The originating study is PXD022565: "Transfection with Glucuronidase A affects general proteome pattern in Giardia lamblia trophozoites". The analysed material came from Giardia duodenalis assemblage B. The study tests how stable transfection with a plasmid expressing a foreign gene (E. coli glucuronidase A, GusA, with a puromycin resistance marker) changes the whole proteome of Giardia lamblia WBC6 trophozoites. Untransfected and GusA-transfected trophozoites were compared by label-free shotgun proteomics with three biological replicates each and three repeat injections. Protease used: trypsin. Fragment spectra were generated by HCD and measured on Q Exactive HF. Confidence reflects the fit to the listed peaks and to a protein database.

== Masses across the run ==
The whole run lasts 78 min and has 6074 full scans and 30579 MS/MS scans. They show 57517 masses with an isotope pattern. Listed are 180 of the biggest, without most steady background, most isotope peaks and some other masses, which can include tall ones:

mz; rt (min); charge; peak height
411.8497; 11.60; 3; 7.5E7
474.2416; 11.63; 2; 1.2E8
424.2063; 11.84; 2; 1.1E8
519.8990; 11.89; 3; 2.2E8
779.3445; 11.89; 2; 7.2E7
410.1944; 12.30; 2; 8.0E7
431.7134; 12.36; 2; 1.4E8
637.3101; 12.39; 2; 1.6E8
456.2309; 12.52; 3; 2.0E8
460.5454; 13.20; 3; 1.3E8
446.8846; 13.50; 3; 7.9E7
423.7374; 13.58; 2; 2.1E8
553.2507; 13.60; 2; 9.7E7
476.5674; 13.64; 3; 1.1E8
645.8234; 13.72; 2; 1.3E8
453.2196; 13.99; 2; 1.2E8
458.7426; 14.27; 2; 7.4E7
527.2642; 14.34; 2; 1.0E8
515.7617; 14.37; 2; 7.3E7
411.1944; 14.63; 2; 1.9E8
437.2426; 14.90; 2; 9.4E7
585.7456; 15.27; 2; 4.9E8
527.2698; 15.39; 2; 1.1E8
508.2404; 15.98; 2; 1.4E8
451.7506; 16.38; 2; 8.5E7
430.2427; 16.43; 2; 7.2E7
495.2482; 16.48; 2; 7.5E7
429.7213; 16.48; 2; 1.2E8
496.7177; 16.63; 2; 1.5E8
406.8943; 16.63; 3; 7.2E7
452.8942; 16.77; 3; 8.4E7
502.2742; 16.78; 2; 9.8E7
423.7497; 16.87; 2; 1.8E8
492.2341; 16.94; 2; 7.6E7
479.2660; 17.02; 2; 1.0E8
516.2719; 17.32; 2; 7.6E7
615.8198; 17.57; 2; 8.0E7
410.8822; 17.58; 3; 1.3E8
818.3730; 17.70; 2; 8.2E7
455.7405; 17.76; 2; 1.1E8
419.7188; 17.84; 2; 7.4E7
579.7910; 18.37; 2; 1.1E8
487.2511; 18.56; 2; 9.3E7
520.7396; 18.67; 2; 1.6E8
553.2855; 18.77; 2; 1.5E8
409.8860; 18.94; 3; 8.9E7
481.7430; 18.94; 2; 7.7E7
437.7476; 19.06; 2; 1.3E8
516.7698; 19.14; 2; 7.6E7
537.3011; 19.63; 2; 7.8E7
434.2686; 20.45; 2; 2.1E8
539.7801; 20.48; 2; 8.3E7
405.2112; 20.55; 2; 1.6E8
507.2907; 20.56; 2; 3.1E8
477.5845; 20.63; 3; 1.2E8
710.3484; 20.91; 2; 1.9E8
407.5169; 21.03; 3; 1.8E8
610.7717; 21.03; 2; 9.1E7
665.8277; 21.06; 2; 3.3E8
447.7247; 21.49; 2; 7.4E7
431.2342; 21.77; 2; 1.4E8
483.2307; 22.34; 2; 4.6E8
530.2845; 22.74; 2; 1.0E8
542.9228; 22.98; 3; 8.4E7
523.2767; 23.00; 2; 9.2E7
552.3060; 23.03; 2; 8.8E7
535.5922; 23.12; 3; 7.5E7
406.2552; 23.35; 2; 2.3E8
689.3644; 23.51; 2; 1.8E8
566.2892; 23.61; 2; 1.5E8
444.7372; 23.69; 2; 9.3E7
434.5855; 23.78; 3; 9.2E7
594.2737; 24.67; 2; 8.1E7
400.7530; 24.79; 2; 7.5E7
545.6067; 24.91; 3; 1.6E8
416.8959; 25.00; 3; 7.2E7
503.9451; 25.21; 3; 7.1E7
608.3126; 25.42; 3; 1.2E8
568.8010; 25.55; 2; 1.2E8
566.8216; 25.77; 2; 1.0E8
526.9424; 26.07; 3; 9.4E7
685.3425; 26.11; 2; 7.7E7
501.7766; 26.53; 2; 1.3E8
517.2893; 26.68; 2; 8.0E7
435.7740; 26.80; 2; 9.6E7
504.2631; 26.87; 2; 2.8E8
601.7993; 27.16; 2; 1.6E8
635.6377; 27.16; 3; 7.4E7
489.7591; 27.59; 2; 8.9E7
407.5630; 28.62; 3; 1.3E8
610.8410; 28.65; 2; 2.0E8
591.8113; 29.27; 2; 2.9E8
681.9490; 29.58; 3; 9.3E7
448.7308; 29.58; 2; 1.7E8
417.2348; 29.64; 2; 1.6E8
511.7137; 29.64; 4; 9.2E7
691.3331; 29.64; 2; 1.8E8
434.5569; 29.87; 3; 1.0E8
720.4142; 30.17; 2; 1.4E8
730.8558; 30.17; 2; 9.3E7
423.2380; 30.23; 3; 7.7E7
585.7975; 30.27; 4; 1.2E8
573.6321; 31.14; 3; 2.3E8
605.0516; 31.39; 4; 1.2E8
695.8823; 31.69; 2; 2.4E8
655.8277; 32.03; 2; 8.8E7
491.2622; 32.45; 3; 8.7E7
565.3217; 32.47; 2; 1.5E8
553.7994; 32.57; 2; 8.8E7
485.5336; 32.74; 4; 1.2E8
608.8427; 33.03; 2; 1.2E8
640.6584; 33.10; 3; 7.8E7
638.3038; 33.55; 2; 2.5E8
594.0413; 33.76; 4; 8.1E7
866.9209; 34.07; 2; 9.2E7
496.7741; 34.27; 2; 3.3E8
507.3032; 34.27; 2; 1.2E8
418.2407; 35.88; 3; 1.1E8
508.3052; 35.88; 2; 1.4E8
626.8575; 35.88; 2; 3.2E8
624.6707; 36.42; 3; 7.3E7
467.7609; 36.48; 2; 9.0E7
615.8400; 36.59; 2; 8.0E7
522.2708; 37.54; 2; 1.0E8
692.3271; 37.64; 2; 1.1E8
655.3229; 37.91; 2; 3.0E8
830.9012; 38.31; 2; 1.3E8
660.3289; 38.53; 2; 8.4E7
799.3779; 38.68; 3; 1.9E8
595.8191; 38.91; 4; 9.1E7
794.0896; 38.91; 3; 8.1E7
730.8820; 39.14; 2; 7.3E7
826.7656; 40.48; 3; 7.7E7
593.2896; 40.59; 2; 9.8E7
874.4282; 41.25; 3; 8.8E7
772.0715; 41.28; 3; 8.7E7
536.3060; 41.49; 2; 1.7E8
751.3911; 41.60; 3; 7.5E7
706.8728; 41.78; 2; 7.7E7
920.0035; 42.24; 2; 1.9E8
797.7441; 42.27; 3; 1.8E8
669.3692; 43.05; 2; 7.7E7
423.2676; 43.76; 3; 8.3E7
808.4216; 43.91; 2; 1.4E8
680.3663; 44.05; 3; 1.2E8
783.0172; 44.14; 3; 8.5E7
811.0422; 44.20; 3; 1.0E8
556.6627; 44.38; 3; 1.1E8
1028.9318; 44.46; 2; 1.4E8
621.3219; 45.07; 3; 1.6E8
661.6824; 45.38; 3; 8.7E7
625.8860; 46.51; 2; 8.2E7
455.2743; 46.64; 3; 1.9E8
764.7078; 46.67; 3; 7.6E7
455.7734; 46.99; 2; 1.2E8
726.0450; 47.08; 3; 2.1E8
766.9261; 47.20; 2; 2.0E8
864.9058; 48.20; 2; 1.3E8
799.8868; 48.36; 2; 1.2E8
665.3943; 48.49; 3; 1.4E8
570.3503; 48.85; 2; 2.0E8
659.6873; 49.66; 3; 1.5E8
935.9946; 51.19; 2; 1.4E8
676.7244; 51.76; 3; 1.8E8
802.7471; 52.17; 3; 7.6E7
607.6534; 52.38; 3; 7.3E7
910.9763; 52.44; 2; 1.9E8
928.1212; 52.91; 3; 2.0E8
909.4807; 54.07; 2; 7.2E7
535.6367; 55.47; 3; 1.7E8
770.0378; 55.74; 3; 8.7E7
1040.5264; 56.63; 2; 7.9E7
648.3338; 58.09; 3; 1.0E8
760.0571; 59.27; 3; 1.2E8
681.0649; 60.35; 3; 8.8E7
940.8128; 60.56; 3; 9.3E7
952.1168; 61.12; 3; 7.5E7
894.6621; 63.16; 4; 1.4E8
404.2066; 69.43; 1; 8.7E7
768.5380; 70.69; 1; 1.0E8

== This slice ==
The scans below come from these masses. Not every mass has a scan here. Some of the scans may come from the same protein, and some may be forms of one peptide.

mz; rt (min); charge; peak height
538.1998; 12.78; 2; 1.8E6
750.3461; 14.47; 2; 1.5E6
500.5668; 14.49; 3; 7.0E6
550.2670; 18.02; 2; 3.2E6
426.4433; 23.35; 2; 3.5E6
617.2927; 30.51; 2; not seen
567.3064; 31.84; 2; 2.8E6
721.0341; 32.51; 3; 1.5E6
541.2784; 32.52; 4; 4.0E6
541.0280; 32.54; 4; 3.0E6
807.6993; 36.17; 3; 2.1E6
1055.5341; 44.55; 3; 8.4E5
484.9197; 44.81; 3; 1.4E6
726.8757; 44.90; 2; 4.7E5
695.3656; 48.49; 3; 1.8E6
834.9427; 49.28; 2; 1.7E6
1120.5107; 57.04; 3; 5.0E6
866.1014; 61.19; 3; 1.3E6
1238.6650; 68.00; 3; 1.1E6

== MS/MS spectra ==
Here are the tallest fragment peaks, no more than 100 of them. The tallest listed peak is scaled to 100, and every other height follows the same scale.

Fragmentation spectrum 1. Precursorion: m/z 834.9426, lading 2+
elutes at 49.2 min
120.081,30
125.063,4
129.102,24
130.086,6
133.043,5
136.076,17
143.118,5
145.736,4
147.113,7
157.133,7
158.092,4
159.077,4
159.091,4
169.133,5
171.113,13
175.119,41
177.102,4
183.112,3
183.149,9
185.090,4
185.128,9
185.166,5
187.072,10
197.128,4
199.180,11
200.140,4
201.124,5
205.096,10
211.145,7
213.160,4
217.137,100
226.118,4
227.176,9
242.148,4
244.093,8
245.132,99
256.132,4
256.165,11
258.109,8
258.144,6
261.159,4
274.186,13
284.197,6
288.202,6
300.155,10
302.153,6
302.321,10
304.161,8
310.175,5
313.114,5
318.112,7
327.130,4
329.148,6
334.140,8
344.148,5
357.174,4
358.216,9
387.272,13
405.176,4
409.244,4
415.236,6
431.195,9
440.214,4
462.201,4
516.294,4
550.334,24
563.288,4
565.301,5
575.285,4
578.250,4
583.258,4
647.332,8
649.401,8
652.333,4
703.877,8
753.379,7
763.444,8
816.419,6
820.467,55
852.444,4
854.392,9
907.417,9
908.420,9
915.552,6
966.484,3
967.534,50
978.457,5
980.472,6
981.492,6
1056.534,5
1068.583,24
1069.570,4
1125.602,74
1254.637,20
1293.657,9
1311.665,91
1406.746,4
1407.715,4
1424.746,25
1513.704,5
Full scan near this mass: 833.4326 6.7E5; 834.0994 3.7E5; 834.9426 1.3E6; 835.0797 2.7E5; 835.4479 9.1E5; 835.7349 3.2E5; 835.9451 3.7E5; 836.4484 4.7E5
Labelled peaks:
175.119  y1
274.186  y2
387.272  y3
550.334  y4
649.401  y5
763.444  y6
820.467  y7
967.534  y8
1068.583  y9
1125.602  y10
1254.637  y11
1311.665  y12
1424.746  y13
245.132  b2
358.216  b3
415.236  b4
158.092  y1-NH3
1293.657  y12-H2O
647.332  y12-H2O++
1406.746  y13-H2O
1407.715  y13-NH3
703.877  y13-H2O++
217.137  a2
143.118  int. IG-CO
159.077  int. GT
171.113  int. IG
185.166  int. LV-CO
187.072  int. GE
199.180  int. LI-CO
213.160  int. LV
227.176  int. LI
244.093  int. GEG
284.197  int. LIG
300.155  int. IGE
357.174  int. IGEG
120.081  imm. F
136.076  imm. Y
Proposed sequence: MLIGEGTFGNVYLVR
Confidence in the match: 0.99
Alternative assignments: n/a
Another precursor seems to contribute: FGEALDDLKPSC[+57.0215]LGFVTSPSAYK/3 at m/z 834.75, with y1 147.113, b2 205.096, y2 310.175, b3 334.140, b4 405.176, y5 565.301, y6 652.333, y7 753.379, y8 852.444, y10 1056.534

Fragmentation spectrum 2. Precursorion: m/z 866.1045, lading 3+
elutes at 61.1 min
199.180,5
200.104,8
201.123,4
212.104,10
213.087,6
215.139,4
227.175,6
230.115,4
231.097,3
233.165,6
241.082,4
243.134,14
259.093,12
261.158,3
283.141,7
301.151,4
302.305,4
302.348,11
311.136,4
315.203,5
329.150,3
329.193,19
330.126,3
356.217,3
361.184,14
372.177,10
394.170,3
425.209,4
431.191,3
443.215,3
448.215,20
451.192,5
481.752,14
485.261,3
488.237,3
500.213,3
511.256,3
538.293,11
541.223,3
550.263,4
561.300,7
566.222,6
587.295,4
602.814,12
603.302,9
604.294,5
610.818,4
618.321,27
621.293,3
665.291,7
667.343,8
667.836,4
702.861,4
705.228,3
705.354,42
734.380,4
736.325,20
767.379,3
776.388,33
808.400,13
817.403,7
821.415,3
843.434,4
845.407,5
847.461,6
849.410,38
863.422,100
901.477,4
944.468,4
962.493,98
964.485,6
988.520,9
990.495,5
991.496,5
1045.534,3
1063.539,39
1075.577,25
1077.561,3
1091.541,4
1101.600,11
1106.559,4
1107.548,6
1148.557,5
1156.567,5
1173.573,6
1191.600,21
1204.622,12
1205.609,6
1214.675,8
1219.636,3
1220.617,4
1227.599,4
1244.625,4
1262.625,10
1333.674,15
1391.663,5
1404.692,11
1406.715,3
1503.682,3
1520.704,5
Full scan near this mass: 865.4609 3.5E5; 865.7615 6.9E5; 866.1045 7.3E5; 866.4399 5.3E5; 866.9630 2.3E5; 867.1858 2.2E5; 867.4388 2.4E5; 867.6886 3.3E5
Labelled peaks:
361.184  y3
448.215  y4
561.300  y5
618.321  y6
705.354  y7
776.388  y8
863.422  y9
1063.539  y11
1191.600  y12
1262.625  y13
1391.663  y14
1520.704  y15
213.087  b2
451.192  b4
566.222  b5
665.291  b6
736.325  b7
849.410  b8
425.209  b8++
962.493  b9
481.752  b9++
1075.577  b10
538.293  b10++
1204.622  b11
602.814  b11++
1333.674  b12
667.343  b12++
1404.692  b13
702.861  b13++
817.403  b15++
431.191  y4-NH3
301.151  y6-NH3++
845.407  y9-H2O
1045.534  y11-H2O
1173.573  y12-H2O
587.295  y12-H2O++
1244.625  y13-H2O
1503.682  y15-NH3
808.400  b15-H2O++
821.415  a8
199.180  int. LL-CO
200.104  int. AQ
201.123  int. TV
212.104  int. QT-H2O
215.139  int. LE-CO
227.175  int. LL
230.115  int. QT
231.097  int. EE-CO
241.082  int. EE-H2O
243.134  int. LE
259.093  int. EE
356.217  int. LLE
372.177  int. LEE
443.215  int. LEEA
485.261  int. LLEE
550.263  int. PTHDV
Proposed sequence: DPTHDVALLLEEAQTVSASGISGER isolated at M+1
Confidence in the match: 0.99
Alternative assignments: n/a

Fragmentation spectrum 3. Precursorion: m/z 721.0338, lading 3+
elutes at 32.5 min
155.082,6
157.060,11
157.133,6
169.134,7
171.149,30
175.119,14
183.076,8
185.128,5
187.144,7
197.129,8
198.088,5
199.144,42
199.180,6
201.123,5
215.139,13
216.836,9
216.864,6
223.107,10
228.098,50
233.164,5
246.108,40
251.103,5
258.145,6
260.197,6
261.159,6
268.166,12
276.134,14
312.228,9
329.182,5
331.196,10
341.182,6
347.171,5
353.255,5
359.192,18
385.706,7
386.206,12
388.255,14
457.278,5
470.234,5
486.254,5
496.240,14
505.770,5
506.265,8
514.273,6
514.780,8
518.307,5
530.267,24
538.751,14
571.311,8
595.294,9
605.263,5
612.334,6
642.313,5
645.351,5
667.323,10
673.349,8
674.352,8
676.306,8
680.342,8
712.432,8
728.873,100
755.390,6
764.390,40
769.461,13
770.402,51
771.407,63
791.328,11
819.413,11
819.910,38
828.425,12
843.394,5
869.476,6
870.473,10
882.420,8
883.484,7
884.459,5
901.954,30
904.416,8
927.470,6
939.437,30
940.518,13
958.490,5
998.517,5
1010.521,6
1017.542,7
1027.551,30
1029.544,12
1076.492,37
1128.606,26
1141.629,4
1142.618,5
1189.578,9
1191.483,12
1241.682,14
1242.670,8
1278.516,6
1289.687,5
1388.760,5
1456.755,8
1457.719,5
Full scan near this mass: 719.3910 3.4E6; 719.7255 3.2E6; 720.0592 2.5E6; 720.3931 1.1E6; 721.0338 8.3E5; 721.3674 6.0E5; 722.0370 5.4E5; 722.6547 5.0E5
Labelled peaks:
175.119  y1
530.267  y5
667.323  y6
882.420  y8
939.437  y9
1076.492  y10
538.751  y10++
1189.578  y11
595.294  y11++
680.342  y13++
728.873  y14++
764.390  y15++
828.425  y16++
901.954  y17++
958.490  y18++
246.108  b3
359.192  b4
506.265  b5
755.390  y15-H2O++
819.413  y16-H2O++
819.910  y16-NH3++
157.060  b2-H2O
228.098  b3-H2O
341.182  b4-H2O
331.196  a4
155.082  int. PG
157.133  int. AL-CO
185.128  int. AL
233.164  int. LF-CO
261.159  int. LF
268.166  int. PGL
276.134  int. FQ
347.171  int. FQA
518.307  int. PGLIH
Proposed sequence: SSALFQAPGLIHGSQHPNSGR
Confidence in the match: 0.99
Alternative assignments: n/a
Another precursor seems to contribute: YSDGDLDAWEDR/2 at m/z 721.30, with b2 251.103, y4 605.263, y5 676.306, y6 791.328, y7 904.416, y10 1191.483, y11 1278.516

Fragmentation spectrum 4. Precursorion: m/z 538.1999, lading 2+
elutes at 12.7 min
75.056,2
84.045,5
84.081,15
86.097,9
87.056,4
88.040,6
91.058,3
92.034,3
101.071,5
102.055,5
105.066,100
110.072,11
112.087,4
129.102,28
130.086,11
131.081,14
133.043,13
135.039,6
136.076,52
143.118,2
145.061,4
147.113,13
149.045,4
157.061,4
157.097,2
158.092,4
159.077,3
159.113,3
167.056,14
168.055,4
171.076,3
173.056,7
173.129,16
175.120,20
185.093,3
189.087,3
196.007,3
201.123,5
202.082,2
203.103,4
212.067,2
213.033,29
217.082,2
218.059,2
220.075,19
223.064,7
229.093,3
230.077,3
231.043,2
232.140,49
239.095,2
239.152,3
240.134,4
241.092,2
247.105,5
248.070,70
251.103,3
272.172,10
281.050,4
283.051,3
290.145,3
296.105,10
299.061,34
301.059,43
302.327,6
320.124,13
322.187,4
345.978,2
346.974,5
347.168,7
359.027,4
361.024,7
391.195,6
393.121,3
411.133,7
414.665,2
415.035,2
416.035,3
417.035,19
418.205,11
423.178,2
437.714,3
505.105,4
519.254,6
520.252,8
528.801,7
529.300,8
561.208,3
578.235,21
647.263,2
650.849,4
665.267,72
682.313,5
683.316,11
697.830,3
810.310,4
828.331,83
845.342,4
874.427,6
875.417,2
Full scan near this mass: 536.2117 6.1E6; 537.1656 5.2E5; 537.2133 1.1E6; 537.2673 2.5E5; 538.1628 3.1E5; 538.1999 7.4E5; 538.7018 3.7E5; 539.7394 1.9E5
Labelled peaks:
175.120  y1
232.140  y2
347.168  y3
418.205  y4
578.235  y5
665.267  y6
828.331  y7
414.665  y7++
248.070  b2
411.133  b3
158.092  y1-NH3
561.208  y5-NH3
647.263  y6-H2O
393.121  b3-H2O
220.075  a2
88.040  imm. D
112.087  imm. R-NH3
133.043  imm. C(cam)
136.076  imm. Y
Proposed sequence: SC[+57.0215]YSC[+57.0215]ADGR
Confidence in the match: 0.99
Alternative assignments: n/a

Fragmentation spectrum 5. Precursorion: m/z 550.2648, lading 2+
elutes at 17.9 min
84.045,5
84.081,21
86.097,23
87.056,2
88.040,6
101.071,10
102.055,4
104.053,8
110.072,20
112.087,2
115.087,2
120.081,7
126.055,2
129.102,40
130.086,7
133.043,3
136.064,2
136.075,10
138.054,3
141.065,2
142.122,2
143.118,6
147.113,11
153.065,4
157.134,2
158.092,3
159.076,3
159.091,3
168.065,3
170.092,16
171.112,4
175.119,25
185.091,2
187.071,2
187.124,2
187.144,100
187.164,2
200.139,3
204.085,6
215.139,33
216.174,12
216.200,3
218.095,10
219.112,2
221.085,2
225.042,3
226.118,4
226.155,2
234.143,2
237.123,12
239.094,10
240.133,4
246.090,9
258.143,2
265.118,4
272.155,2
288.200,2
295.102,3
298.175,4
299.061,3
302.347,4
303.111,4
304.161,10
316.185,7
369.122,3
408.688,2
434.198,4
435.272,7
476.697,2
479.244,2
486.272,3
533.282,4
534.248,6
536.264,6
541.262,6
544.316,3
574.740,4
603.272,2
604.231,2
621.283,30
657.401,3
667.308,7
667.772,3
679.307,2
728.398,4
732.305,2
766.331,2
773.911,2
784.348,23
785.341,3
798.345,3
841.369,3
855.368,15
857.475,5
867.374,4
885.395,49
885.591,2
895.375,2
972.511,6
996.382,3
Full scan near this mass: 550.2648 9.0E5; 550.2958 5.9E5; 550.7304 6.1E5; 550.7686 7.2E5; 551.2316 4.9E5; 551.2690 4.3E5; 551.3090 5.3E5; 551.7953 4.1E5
Labelled peaks:
175.119  y1
304.161  y2
534.248  y4
621.283  y5
784.348  y6
885.395  y7
215.139  b2
316.185  b3
479.244  b4
158.092  y1-NH3
603.272  y5-H2O
766.331  y6-H2O
434.198  y7-H2O++
298.175  b3-H2O
187.144  a2
541.262  parent-H2O++
237.123  int. TY-CO
265.118  int. TY
84.045  imm. E-H2O
86.097  imm. L/I
102.055  imm. E
112.087  imm. R-NH3
136.075  imm. Y
Proposed sequence: TLTYSTEER
Confidence in the match: 0.99
Alternative assignments: n/a
Another precursor seems to contribute: NMGMMGSGTSK/2 at m/z 550.73, with y1 147.113, y2 234.143, b2 246.090, b3 303.111, y6 536.264, y7 667.308, y8 798.345, y9 855.368

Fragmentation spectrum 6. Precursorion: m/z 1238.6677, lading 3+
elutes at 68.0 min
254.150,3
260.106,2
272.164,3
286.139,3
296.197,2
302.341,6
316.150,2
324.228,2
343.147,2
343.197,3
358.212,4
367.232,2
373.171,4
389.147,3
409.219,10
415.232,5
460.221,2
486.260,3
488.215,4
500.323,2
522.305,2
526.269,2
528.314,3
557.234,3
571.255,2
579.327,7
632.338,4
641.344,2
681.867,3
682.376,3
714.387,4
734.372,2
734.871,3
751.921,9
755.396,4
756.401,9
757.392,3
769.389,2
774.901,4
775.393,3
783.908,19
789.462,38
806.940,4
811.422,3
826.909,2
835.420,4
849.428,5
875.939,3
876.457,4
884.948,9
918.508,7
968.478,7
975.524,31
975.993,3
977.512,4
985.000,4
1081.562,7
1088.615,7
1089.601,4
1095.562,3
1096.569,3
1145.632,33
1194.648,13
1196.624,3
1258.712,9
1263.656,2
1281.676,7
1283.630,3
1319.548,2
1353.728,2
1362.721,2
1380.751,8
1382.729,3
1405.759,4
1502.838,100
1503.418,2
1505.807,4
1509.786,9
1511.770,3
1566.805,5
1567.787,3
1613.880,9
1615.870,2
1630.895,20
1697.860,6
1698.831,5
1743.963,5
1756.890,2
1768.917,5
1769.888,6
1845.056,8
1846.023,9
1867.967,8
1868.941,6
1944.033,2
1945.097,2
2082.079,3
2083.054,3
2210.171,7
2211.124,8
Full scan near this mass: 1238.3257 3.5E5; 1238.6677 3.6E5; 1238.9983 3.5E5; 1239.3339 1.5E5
Labelled peaks:
409.219  y3
522.305  y4
579.327  y5
789.462  y7
918.508  y8
975.524  y9
1088.615  y10
1145.632  y11
1258.712  y12
1502.838  y14
751.921  y14++
1630.895  y15
1743.963  y16
1845.056  y17
1613.880  y30++
486.260  b5
756.401  b7
968.478  b9
1081.562  b10
1194.648  b11
1281.676  b12
641.344  b12++
1380.751  b13
1509.786  b14
755.396  b14++
1566.805  b15
783.908  b15++
1697.860  b16
849.428  b16++
1768.917  b17
884.948  b17++
1867.967  b18
985.000  b19++
2082.079  b20
2210.171  b21
806.940  y15-H2O++
1263.656  b12-H2O
632.338  b12-H2O++
1362.721  b13-H2O
681.867  b13-H2O++
682.376  b13-NH3++
774.901  b15-H2O++
775.393  b15-NH3++
875.939  b17-H2O++
975.993  b19-H2O++
1096.569  b21-H2O++
260.106  int. GMA
286.139  int. VEG
316.150  int. DVT
343.197  int. TLQ
358.212  int. PFL
373.171  int. SVEG
389.147  int. EGMA
415.232  int. PFLG
528.314  int. PFLGL
Proposed sequence: VDVTANRPDILSVEGMAVTLQPFLGLGEPLGLYAR isolated at M+2
Confidence in the match: 0.99
Alternative assignments: n/a

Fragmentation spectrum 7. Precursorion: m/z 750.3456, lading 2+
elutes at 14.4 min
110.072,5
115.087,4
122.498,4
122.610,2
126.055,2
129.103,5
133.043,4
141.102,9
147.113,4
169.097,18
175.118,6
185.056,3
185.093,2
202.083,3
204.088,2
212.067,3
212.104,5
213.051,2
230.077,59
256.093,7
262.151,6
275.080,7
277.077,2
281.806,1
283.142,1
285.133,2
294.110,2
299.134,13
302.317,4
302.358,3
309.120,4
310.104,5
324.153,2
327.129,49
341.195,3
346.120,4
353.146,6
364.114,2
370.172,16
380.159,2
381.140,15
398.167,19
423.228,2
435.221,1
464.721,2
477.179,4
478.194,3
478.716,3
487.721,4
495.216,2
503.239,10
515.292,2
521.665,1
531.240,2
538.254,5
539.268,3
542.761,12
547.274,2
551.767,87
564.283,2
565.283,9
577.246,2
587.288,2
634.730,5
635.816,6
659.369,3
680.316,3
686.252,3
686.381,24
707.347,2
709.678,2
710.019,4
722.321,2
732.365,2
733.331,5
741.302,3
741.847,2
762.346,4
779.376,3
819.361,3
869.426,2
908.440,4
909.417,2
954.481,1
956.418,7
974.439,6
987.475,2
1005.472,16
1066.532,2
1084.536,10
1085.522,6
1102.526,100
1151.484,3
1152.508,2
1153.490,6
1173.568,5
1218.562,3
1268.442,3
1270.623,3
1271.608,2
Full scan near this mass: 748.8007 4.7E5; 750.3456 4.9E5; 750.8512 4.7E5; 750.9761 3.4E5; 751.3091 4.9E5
Labelled peaks:
147.113  y1
341.195  y3
565.283  y5
680.316  y6
779.376  y7
1005.472  y9
503.239  y9++
1102.526  y10
551.767  y10++
1173.568  y11
587.288  y11++
1270.623  y12
635.816  y12++
230.077  b2
327.129  b3
398.167  b4
495.216  b5
129.103  y1-H2O
547.274  y5-H2O
762.346  y7-NH3
987.475  y9-H2O
1084.536  y10-H2O
542.761  y10-H2O++
212.067  b2-H2O
213.051  b2-NH3
309.120  b3-H2O
310.104  b3-NH3
380.159  b4-H2O
381.140  b4-NH3
478.194  b5-NH3
202.083  a2
299.134  a3
370.172  a4
741.847  parent-NH3++
141.102  int. PA-CO
169.097  int. PA
212.104  int. NP
283.142  int. NPA
324.153  int. PPE
538.254  int. PPEVD
110.072  imm. H
Proposed sequence: DNPAPPEVDSHGHK
Confidence in the match: 0.99
Alternative assignments: n/a

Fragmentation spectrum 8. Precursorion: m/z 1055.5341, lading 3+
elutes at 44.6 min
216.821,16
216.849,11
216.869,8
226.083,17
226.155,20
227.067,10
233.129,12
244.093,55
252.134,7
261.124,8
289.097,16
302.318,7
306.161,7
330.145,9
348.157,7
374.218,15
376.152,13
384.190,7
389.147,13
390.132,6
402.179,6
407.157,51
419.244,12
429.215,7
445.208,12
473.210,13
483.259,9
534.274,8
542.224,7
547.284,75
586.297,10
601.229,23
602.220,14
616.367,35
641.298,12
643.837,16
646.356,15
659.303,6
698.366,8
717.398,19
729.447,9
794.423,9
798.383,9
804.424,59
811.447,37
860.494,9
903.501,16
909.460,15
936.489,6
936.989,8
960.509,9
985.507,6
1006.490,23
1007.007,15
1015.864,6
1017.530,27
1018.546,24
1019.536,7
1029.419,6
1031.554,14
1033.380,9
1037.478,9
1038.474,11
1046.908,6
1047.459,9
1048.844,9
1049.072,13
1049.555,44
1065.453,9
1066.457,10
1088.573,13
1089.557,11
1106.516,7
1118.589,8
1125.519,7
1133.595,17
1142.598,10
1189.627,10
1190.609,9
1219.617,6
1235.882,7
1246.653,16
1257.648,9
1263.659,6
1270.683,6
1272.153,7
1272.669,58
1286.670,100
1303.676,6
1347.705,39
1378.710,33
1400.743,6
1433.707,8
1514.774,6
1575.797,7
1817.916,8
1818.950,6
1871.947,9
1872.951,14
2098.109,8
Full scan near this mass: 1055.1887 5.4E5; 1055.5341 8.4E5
Labelled peaks:
616.367  y6
729.447  y7
860.494  y8
1018.546  y10
1133.595  y11
960.509  b8
1031.554  b9
1118.589  b10
1246.653  b12
1347.705  b13
1575.797  b15
1817.916  b17
909.460  b17++
1049.555  parent-H2O+++
Proposed sequence: RLYQTGQIASGATPMNQTLDGTMLPATLSK
Confidence in the match: 0.90
Alternative assignments: n/a

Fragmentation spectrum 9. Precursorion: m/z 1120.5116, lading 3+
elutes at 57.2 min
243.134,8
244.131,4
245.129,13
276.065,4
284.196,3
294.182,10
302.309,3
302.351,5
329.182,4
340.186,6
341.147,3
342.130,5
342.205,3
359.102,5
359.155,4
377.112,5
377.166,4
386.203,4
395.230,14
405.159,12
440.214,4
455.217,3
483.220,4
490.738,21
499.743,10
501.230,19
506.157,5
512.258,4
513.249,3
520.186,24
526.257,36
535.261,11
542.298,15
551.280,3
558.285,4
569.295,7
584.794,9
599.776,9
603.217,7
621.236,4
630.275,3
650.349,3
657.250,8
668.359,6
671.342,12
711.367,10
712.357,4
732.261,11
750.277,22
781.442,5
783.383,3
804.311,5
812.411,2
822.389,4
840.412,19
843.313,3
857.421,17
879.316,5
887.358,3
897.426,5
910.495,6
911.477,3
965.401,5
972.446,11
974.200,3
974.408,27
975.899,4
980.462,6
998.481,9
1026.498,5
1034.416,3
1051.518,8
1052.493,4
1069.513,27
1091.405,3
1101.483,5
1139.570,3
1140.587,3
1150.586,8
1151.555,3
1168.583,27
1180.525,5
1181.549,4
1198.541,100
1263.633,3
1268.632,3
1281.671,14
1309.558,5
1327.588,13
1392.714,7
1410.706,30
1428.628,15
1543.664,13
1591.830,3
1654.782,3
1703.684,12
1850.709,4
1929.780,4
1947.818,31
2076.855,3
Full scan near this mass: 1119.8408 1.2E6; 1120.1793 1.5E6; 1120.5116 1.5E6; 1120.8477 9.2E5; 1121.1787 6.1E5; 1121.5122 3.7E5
Labelled peaks:
294.182  y2
395.230  y3
542.298  y4
671.342  y5
857.421  y6
972.446  y7
1101.483  y8
1198.541  y9
599.776  y9++
1327.588  y10
1428.628  y11
1543.664  y12
1703.684  y13
1947.818  y15
974.408  y15++
2076.855  y16
1180.525  y19++
386.203  b4
501.230  b5
711.367  b7
840.412  b8
897.426  b9
998.481  b10
499.743  b10++
1069.513  b11
535.261  b11++
1168.583  b12
584.794  b12++
1281.671  b13
1410.706  b14
1309.558  y10-H2O
1929.780  y15-H2O
965.401  y15-H2O++
483.220  b5-H2O
822.389  b8-H2O
440.214  b9-H2O++
980.462  b10-H2O
490.738  b10-H2O++
1051.518  b11-H2O
1052.493  b11-NH3
526.257  b11-H2O++
1150.586  b12-H2O
1151.555  b12-NH3
1392.714  b14-H2O
812.411  a8
1140.587  a12
243.134  int. LE
244.131  int. DK
245.129  int. PF
276.065  int. C[+57.0215]D
284.196  int. AVL
329.182  int. GTAV
340.186  int. PLE
342.130  int. PED
342.205  int. VLE
359.102  int. C[+57.0215]DT-H2O
359.155  int. DKD
377.112  int. C[+57.0215]DT
405.159  int. PFC[+57.0215]
455.217  int. DPLE
506.157  int. C[+57.0215]DTE
520.186  int. PFC[+57.0215]D
569.295  int. PLEGTA
621.236  int. PFC[+57.0215]DT
657.250  int. PEDWE
750.277  int. PFC[+57.0215]DTE
Proposed sequence: AADKDPLEGTAVLEPFC[+57.0215]DTEPEDWEFTFK isolated at M+2
Confidence in the match: 0.99
Alternative assignments: n/a

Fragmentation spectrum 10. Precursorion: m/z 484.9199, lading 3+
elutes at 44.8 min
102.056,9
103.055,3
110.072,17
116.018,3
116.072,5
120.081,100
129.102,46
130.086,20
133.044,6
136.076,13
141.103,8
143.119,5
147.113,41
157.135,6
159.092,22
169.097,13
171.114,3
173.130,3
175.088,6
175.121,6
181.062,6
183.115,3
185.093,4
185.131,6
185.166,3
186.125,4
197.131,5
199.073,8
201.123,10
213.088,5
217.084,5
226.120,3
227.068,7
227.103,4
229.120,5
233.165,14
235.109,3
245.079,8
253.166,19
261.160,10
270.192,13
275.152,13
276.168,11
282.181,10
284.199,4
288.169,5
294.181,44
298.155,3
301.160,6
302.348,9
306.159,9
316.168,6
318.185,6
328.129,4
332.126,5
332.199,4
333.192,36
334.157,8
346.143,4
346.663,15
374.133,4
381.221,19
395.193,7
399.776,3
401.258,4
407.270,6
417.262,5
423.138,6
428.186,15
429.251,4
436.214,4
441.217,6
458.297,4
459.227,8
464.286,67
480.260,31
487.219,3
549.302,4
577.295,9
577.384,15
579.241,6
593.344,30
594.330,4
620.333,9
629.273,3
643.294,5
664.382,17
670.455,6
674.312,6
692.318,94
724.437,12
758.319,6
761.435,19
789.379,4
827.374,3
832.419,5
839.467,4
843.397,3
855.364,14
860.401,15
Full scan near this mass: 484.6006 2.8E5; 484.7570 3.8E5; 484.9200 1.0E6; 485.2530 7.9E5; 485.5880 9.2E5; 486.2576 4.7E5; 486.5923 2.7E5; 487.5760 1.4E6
Labelled peaks:
147.113  y1
333.192  y2
480.260  y3
593.344  y4
664.382  y5
761.435  y6
381.221  y6++
270.192  b2
417.262  b3
577.295  b4
692.318  b5
346.663  b5++
395.193  b6++
860.401  b7
129.102  y1-H2O
130.086  y1-NH3
316.168  y2-NH3
253.166  b2-NH3
674.312  b5-H2O
141.103  int. PA-CO
169.097  int. PA
185.093  int. DP-CO
213.088  int. DP
233.165  int. IF-CO
261.160  int. IF
282.181  int. PAI
306.159  int. FW-CO
332.199  int. AIF
334.157  int. FW
429.251  int. PAIF
120.081  imm. F
133.044  imm. C(cam)
159.092  imm. W
Proposed sequence: IRFC[+57.0215]DPAIFWK
Confidence in the match: 0.99
Alternative assignments: n/a

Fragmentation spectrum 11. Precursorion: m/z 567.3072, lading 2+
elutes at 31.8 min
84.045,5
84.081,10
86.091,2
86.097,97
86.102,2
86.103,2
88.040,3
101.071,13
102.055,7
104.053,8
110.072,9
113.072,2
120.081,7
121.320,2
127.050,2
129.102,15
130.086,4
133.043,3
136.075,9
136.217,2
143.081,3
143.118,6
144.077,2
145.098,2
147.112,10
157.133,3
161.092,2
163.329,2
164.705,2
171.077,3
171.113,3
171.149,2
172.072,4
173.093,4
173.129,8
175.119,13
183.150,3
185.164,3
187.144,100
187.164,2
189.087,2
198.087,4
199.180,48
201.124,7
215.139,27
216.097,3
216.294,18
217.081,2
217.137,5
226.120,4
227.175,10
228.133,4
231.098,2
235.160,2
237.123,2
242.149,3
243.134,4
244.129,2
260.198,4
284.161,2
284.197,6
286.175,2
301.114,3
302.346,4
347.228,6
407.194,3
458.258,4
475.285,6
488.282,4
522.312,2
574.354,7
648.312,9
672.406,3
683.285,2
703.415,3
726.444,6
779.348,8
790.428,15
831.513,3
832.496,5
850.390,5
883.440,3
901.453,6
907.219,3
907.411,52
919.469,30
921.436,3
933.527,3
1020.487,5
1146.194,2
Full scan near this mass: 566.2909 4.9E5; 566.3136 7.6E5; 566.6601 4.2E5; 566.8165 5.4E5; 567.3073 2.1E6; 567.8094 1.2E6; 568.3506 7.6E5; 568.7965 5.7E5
Labelled peaks:
147.112  y1
260.198  y2
347.228  y3
475.285  y4
574.354  y5
790.428  y7
919.469  y8
215.139  b2
129.102  y1-H2O
130.086  y1-NH3
458.258  y4-NH3
901.453  y8-H2O
187.144  a2
173.129  int. SL-CO
189.087  int. ES-CO
198.087  int. QS-H2O
201.124  int. SL
216.097  int. QS
217.081  int. ES
228.133  int. VQ
243.134  int. LE
84.045  imm. E-H2O
84.081  imm. K-NH3
86.097  imm. L/I
101.071  imm. Q
102.055  imm. E
Proposed sequence: TLESEVQSLK
Confidence in the match: 0.99
Alternative assignments: n/a

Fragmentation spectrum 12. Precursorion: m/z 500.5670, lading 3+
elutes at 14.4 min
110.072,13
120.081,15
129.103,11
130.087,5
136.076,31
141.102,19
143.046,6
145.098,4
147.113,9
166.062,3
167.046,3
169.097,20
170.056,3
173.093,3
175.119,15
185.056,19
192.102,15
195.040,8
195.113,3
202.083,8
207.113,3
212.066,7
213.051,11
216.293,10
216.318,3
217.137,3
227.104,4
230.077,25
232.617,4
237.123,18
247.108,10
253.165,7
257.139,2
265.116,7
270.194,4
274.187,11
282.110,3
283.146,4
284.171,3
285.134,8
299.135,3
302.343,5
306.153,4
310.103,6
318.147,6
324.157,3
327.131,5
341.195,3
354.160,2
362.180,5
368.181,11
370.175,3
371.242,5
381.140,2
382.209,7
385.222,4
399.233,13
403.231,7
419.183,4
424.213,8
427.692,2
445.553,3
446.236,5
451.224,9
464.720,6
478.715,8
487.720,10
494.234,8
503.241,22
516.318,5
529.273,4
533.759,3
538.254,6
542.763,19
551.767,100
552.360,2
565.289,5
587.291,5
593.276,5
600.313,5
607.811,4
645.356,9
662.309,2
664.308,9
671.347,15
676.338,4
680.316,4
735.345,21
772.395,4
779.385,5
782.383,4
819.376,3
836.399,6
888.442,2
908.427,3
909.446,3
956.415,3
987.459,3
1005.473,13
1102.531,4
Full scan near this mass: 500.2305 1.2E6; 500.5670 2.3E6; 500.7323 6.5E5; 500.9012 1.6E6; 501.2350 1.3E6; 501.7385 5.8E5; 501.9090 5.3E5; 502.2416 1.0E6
The same neutral mass as scan 7, in a different charge state and at about the same time. Recurring here: scan 7's y5, y6, y7, y9, y9++, y10, y10++ and y11++.
Labelled peaks:
147.113  y1
284.171  y2
341.195  y3
565.289  y5
283.146  y5++
680.316  y6
779.385  y7
908.427  y8
1005.473  y9
503.241  y9++
1102.531  y10
551.767  y10++
587.291  y11++
424.213  y12+++
230.077  b2
327.131  b3
129.103  y1-H2O
130.087  y1-NH3
662.309  y6-H2O
987.459  y9-H2O
494.234  y9-H2O++
542.763  y10-H2O++
212.066  b2-H2O
213.051  b2-NH3
310.103  b3-NH3
381.140  b4-NH3
202.083  a2
299.135  a3
324.157  int. PPE
419.183  int. SHGH
538.254  int. PPEVD
110.072  imm. H
Proposed sequence: DNPAPPEVDSHGHK
Confidence in the match: 0.99
Alternative assignments: n/a
Another precursor seems to contribute: YTAAM[+15.9949]EAAR/2 at m/z 500.23, with y1 175.119, y4 446.236, y5 593.276, y6 664.308, y7 735.345, y8 836.399

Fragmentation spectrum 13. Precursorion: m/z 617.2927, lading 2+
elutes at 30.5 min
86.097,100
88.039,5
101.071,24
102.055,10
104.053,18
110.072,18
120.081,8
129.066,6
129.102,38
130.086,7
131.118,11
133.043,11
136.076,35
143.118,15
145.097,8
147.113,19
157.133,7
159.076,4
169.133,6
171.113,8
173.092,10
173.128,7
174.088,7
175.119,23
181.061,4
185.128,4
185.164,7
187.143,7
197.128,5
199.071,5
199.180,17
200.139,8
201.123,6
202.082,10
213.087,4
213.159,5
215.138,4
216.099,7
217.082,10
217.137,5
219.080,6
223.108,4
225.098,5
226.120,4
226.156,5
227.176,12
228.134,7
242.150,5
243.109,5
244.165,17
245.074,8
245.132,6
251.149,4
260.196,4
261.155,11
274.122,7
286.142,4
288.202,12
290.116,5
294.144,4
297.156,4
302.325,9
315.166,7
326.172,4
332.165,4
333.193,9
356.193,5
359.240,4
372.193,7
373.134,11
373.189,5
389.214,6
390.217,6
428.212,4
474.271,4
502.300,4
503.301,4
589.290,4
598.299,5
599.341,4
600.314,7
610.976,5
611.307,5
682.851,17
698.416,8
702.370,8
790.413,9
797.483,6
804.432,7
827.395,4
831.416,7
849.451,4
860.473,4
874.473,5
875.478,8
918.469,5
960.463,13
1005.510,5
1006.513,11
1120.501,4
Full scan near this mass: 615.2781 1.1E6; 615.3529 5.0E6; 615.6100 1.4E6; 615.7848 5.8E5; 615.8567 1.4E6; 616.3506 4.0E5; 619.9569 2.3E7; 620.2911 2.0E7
Labelled peaks:
175.119  y1
359.240  y3
474.271  y4
589.290  y5
702.370  y6
831.416  y7
960.463  y8
1120.501  y9
274.122  b2
286.142  y5-H2O++
86.097  imm. L/I
88.039  imm. D
102.055  imm. E
133.043  imm. C(cam)
Proposed sequence: IC[+57.0215]EELDDIAR
Confidence in the match: 0.99
Alternative assignments: n/a
Protein: Putative TPR repeat family protein (QR46_0162, A0A132P0L4)
Another precursor seems to contribute: NSLQSEAAVWK/2 at m/z 616.82, with y1 147.113, b2 202.082, b3 315.166, y2 333.193, y4 503.301, y7 790.413, y8 918.469

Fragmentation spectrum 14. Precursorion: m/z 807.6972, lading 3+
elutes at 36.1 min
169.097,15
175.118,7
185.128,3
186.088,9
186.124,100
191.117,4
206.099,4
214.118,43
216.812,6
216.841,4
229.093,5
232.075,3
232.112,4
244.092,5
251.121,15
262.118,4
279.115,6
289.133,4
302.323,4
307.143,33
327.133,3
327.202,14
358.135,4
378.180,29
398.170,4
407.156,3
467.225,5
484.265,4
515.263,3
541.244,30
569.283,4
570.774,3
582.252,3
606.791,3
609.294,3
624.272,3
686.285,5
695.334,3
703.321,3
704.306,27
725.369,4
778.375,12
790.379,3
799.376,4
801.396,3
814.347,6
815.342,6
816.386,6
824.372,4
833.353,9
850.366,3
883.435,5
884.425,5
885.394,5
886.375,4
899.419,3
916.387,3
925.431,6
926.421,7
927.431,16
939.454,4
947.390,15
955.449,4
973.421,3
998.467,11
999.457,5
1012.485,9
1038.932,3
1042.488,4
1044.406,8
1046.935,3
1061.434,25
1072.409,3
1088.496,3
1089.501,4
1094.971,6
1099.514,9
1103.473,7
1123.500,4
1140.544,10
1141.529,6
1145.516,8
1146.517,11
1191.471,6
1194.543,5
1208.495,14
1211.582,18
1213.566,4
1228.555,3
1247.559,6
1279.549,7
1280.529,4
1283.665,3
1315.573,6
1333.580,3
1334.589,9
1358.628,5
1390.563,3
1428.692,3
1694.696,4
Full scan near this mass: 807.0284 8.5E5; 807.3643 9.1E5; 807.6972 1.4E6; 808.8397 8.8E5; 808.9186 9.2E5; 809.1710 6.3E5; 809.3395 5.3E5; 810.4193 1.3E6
Labelled peaks:
307.143  y2
378.180  y3
541.244  y4
704.306  y5
833.353  y6
947.390  y7
1061.434  y8
1208.495  y9
1279.549  y10
1694.696  y14
916.387  y15++
973.421  y16++
1046.935  y17++
1103.473  y18++
214.118  b2
327.202  b3
725.369  b6
883.435  b8
1012.485  b9
1140.544  b10
570.774  b10++
1211.582  b11
1358.628  b12
289.133  y2-H2O
815.342  y6-H2O
1044.406  y8-NH3
1191.471  y9-NH3
1390.563  y11-NH3
1094.971  y18-NH3++
1123.500  b10-NH3
1194.543  b11-NH3
186.124  a2
229.093  int. NN
232.075  int. AC[+57.0215]
244.092  int. NE
262.118  int. FN
327.133  int. YY
358.135  int. NNE
398.170  int. YYA
407.156  int. NEY
Proposed sequence: NVLFNHGTEQAFNNEYYAC[+57.0215]K isolated at M+2
Confidence in the match: 0.99
Alternative assignments: n/a

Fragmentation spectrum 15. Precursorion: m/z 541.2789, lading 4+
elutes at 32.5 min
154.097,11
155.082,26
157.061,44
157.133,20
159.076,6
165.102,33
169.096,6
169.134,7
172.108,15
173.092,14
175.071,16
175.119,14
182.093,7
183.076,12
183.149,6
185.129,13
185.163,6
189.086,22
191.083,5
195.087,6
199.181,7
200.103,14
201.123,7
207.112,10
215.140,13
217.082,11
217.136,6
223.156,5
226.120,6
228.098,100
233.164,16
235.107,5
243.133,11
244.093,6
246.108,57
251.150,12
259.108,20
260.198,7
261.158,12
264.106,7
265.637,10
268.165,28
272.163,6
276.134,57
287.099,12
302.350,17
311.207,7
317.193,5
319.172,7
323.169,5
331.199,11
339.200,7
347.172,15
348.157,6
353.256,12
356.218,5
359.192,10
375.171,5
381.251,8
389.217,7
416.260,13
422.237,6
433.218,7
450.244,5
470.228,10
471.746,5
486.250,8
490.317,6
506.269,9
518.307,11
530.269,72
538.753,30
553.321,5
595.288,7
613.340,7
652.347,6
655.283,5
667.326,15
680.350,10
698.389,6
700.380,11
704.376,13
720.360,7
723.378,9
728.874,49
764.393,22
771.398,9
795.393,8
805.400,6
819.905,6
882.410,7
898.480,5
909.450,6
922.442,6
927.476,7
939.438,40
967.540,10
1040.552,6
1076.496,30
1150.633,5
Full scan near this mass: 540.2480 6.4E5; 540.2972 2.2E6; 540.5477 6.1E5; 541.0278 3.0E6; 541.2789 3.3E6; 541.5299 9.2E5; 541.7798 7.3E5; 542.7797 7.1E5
Labelled peaks:
175.119  y1
319.172  y3
433.218  y4
530.269  y5
265.637  y5++
667.326  y6
795.393  y7
882.410  y8
939.438  y9
470.228  y9++
1076.496  y10
538.753  y10++
595.288  y11++
680.350  y13++
728.874  y14++
486.250  y14+++
764.393  y15++
175.071  b2
246.108  b3
359.192  b4
506.269  b5
720.360  y14-NH3++
819.905  y16-NH3++
157.061  b2-H2O
228.098  b3-H2O
331.199  a4
155.082  int. PG
157.133  int. AL-CO
159.076  int. SA
169.096  int. AP
172.108  int. QA-CO
185.129  int. AL
195.087  int. HG
200.103  int. QA
223.156  int. IH-CO
226.120  int. APG
233.164  int. LF-CO
251.150  int. IH
261.158  int. LF
268.165  int. PGL
272.163  int. SAL
276.134  int. FQ
339.200  int. APGL
347.172  int. FQA
381.251  int. PGLI
389.217  int. LFQ
518.307  int. PGLIH
Proposed sequence: SSALFQAPGLIHGSQHPNSGR isolated at M+1
Confidence in the match: 0.99
Alternative assignments: n/a

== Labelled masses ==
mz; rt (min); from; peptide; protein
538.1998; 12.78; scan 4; SC[+57.0215]YSC[+57.0215]ADGR; -
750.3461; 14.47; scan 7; DNPAPPEVDSHGHK; -
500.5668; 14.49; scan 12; DNPAPPEVDSHGHK; -
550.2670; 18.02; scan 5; TLTYSTEER; -
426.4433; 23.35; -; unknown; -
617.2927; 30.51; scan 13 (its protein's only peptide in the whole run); IC[+57.0215]EELDDIAR; Putative TPR repeat family protein (A0A132P0L4) (rests on one peptide)
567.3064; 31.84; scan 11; TLESEVQSLK; -
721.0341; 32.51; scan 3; SSALFQAPGLIHGSQHPNSGR; -
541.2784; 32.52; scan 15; SSALFQAPGLIHGSQHPNSGR isolated at M+1; -
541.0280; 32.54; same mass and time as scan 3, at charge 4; SSALFQAPGLIHGSQHPNSGR; -
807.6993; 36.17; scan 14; NVLFNHGTEQAFNNEYYAC[+57.0215]K isolated at M+2; -
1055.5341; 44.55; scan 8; RLYQTGQIASGATPMNQTLDGTMLPATLSK; -
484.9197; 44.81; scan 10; IRFC[+57.0215]DPAIFWK; -
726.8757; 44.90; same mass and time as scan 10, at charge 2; IRFC[+57.0215]DPAIFWK; -
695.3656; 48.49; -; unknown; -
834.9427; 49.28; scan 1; MLIGEGTFGNVYLVR; -
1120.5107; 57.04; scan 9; AADKDPLEGTAVLEPFC[+57.0215]DTEPEDWEFTFK isolated at M+2; -
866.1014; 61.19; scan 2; DPTHDVALLLEEAQTVSASGISGER isolated at M+1; -
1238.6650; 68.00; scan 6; VDVTANRPDILSVEGMAVTLQPFLGLGEPLGLYAR isolated at M+2; -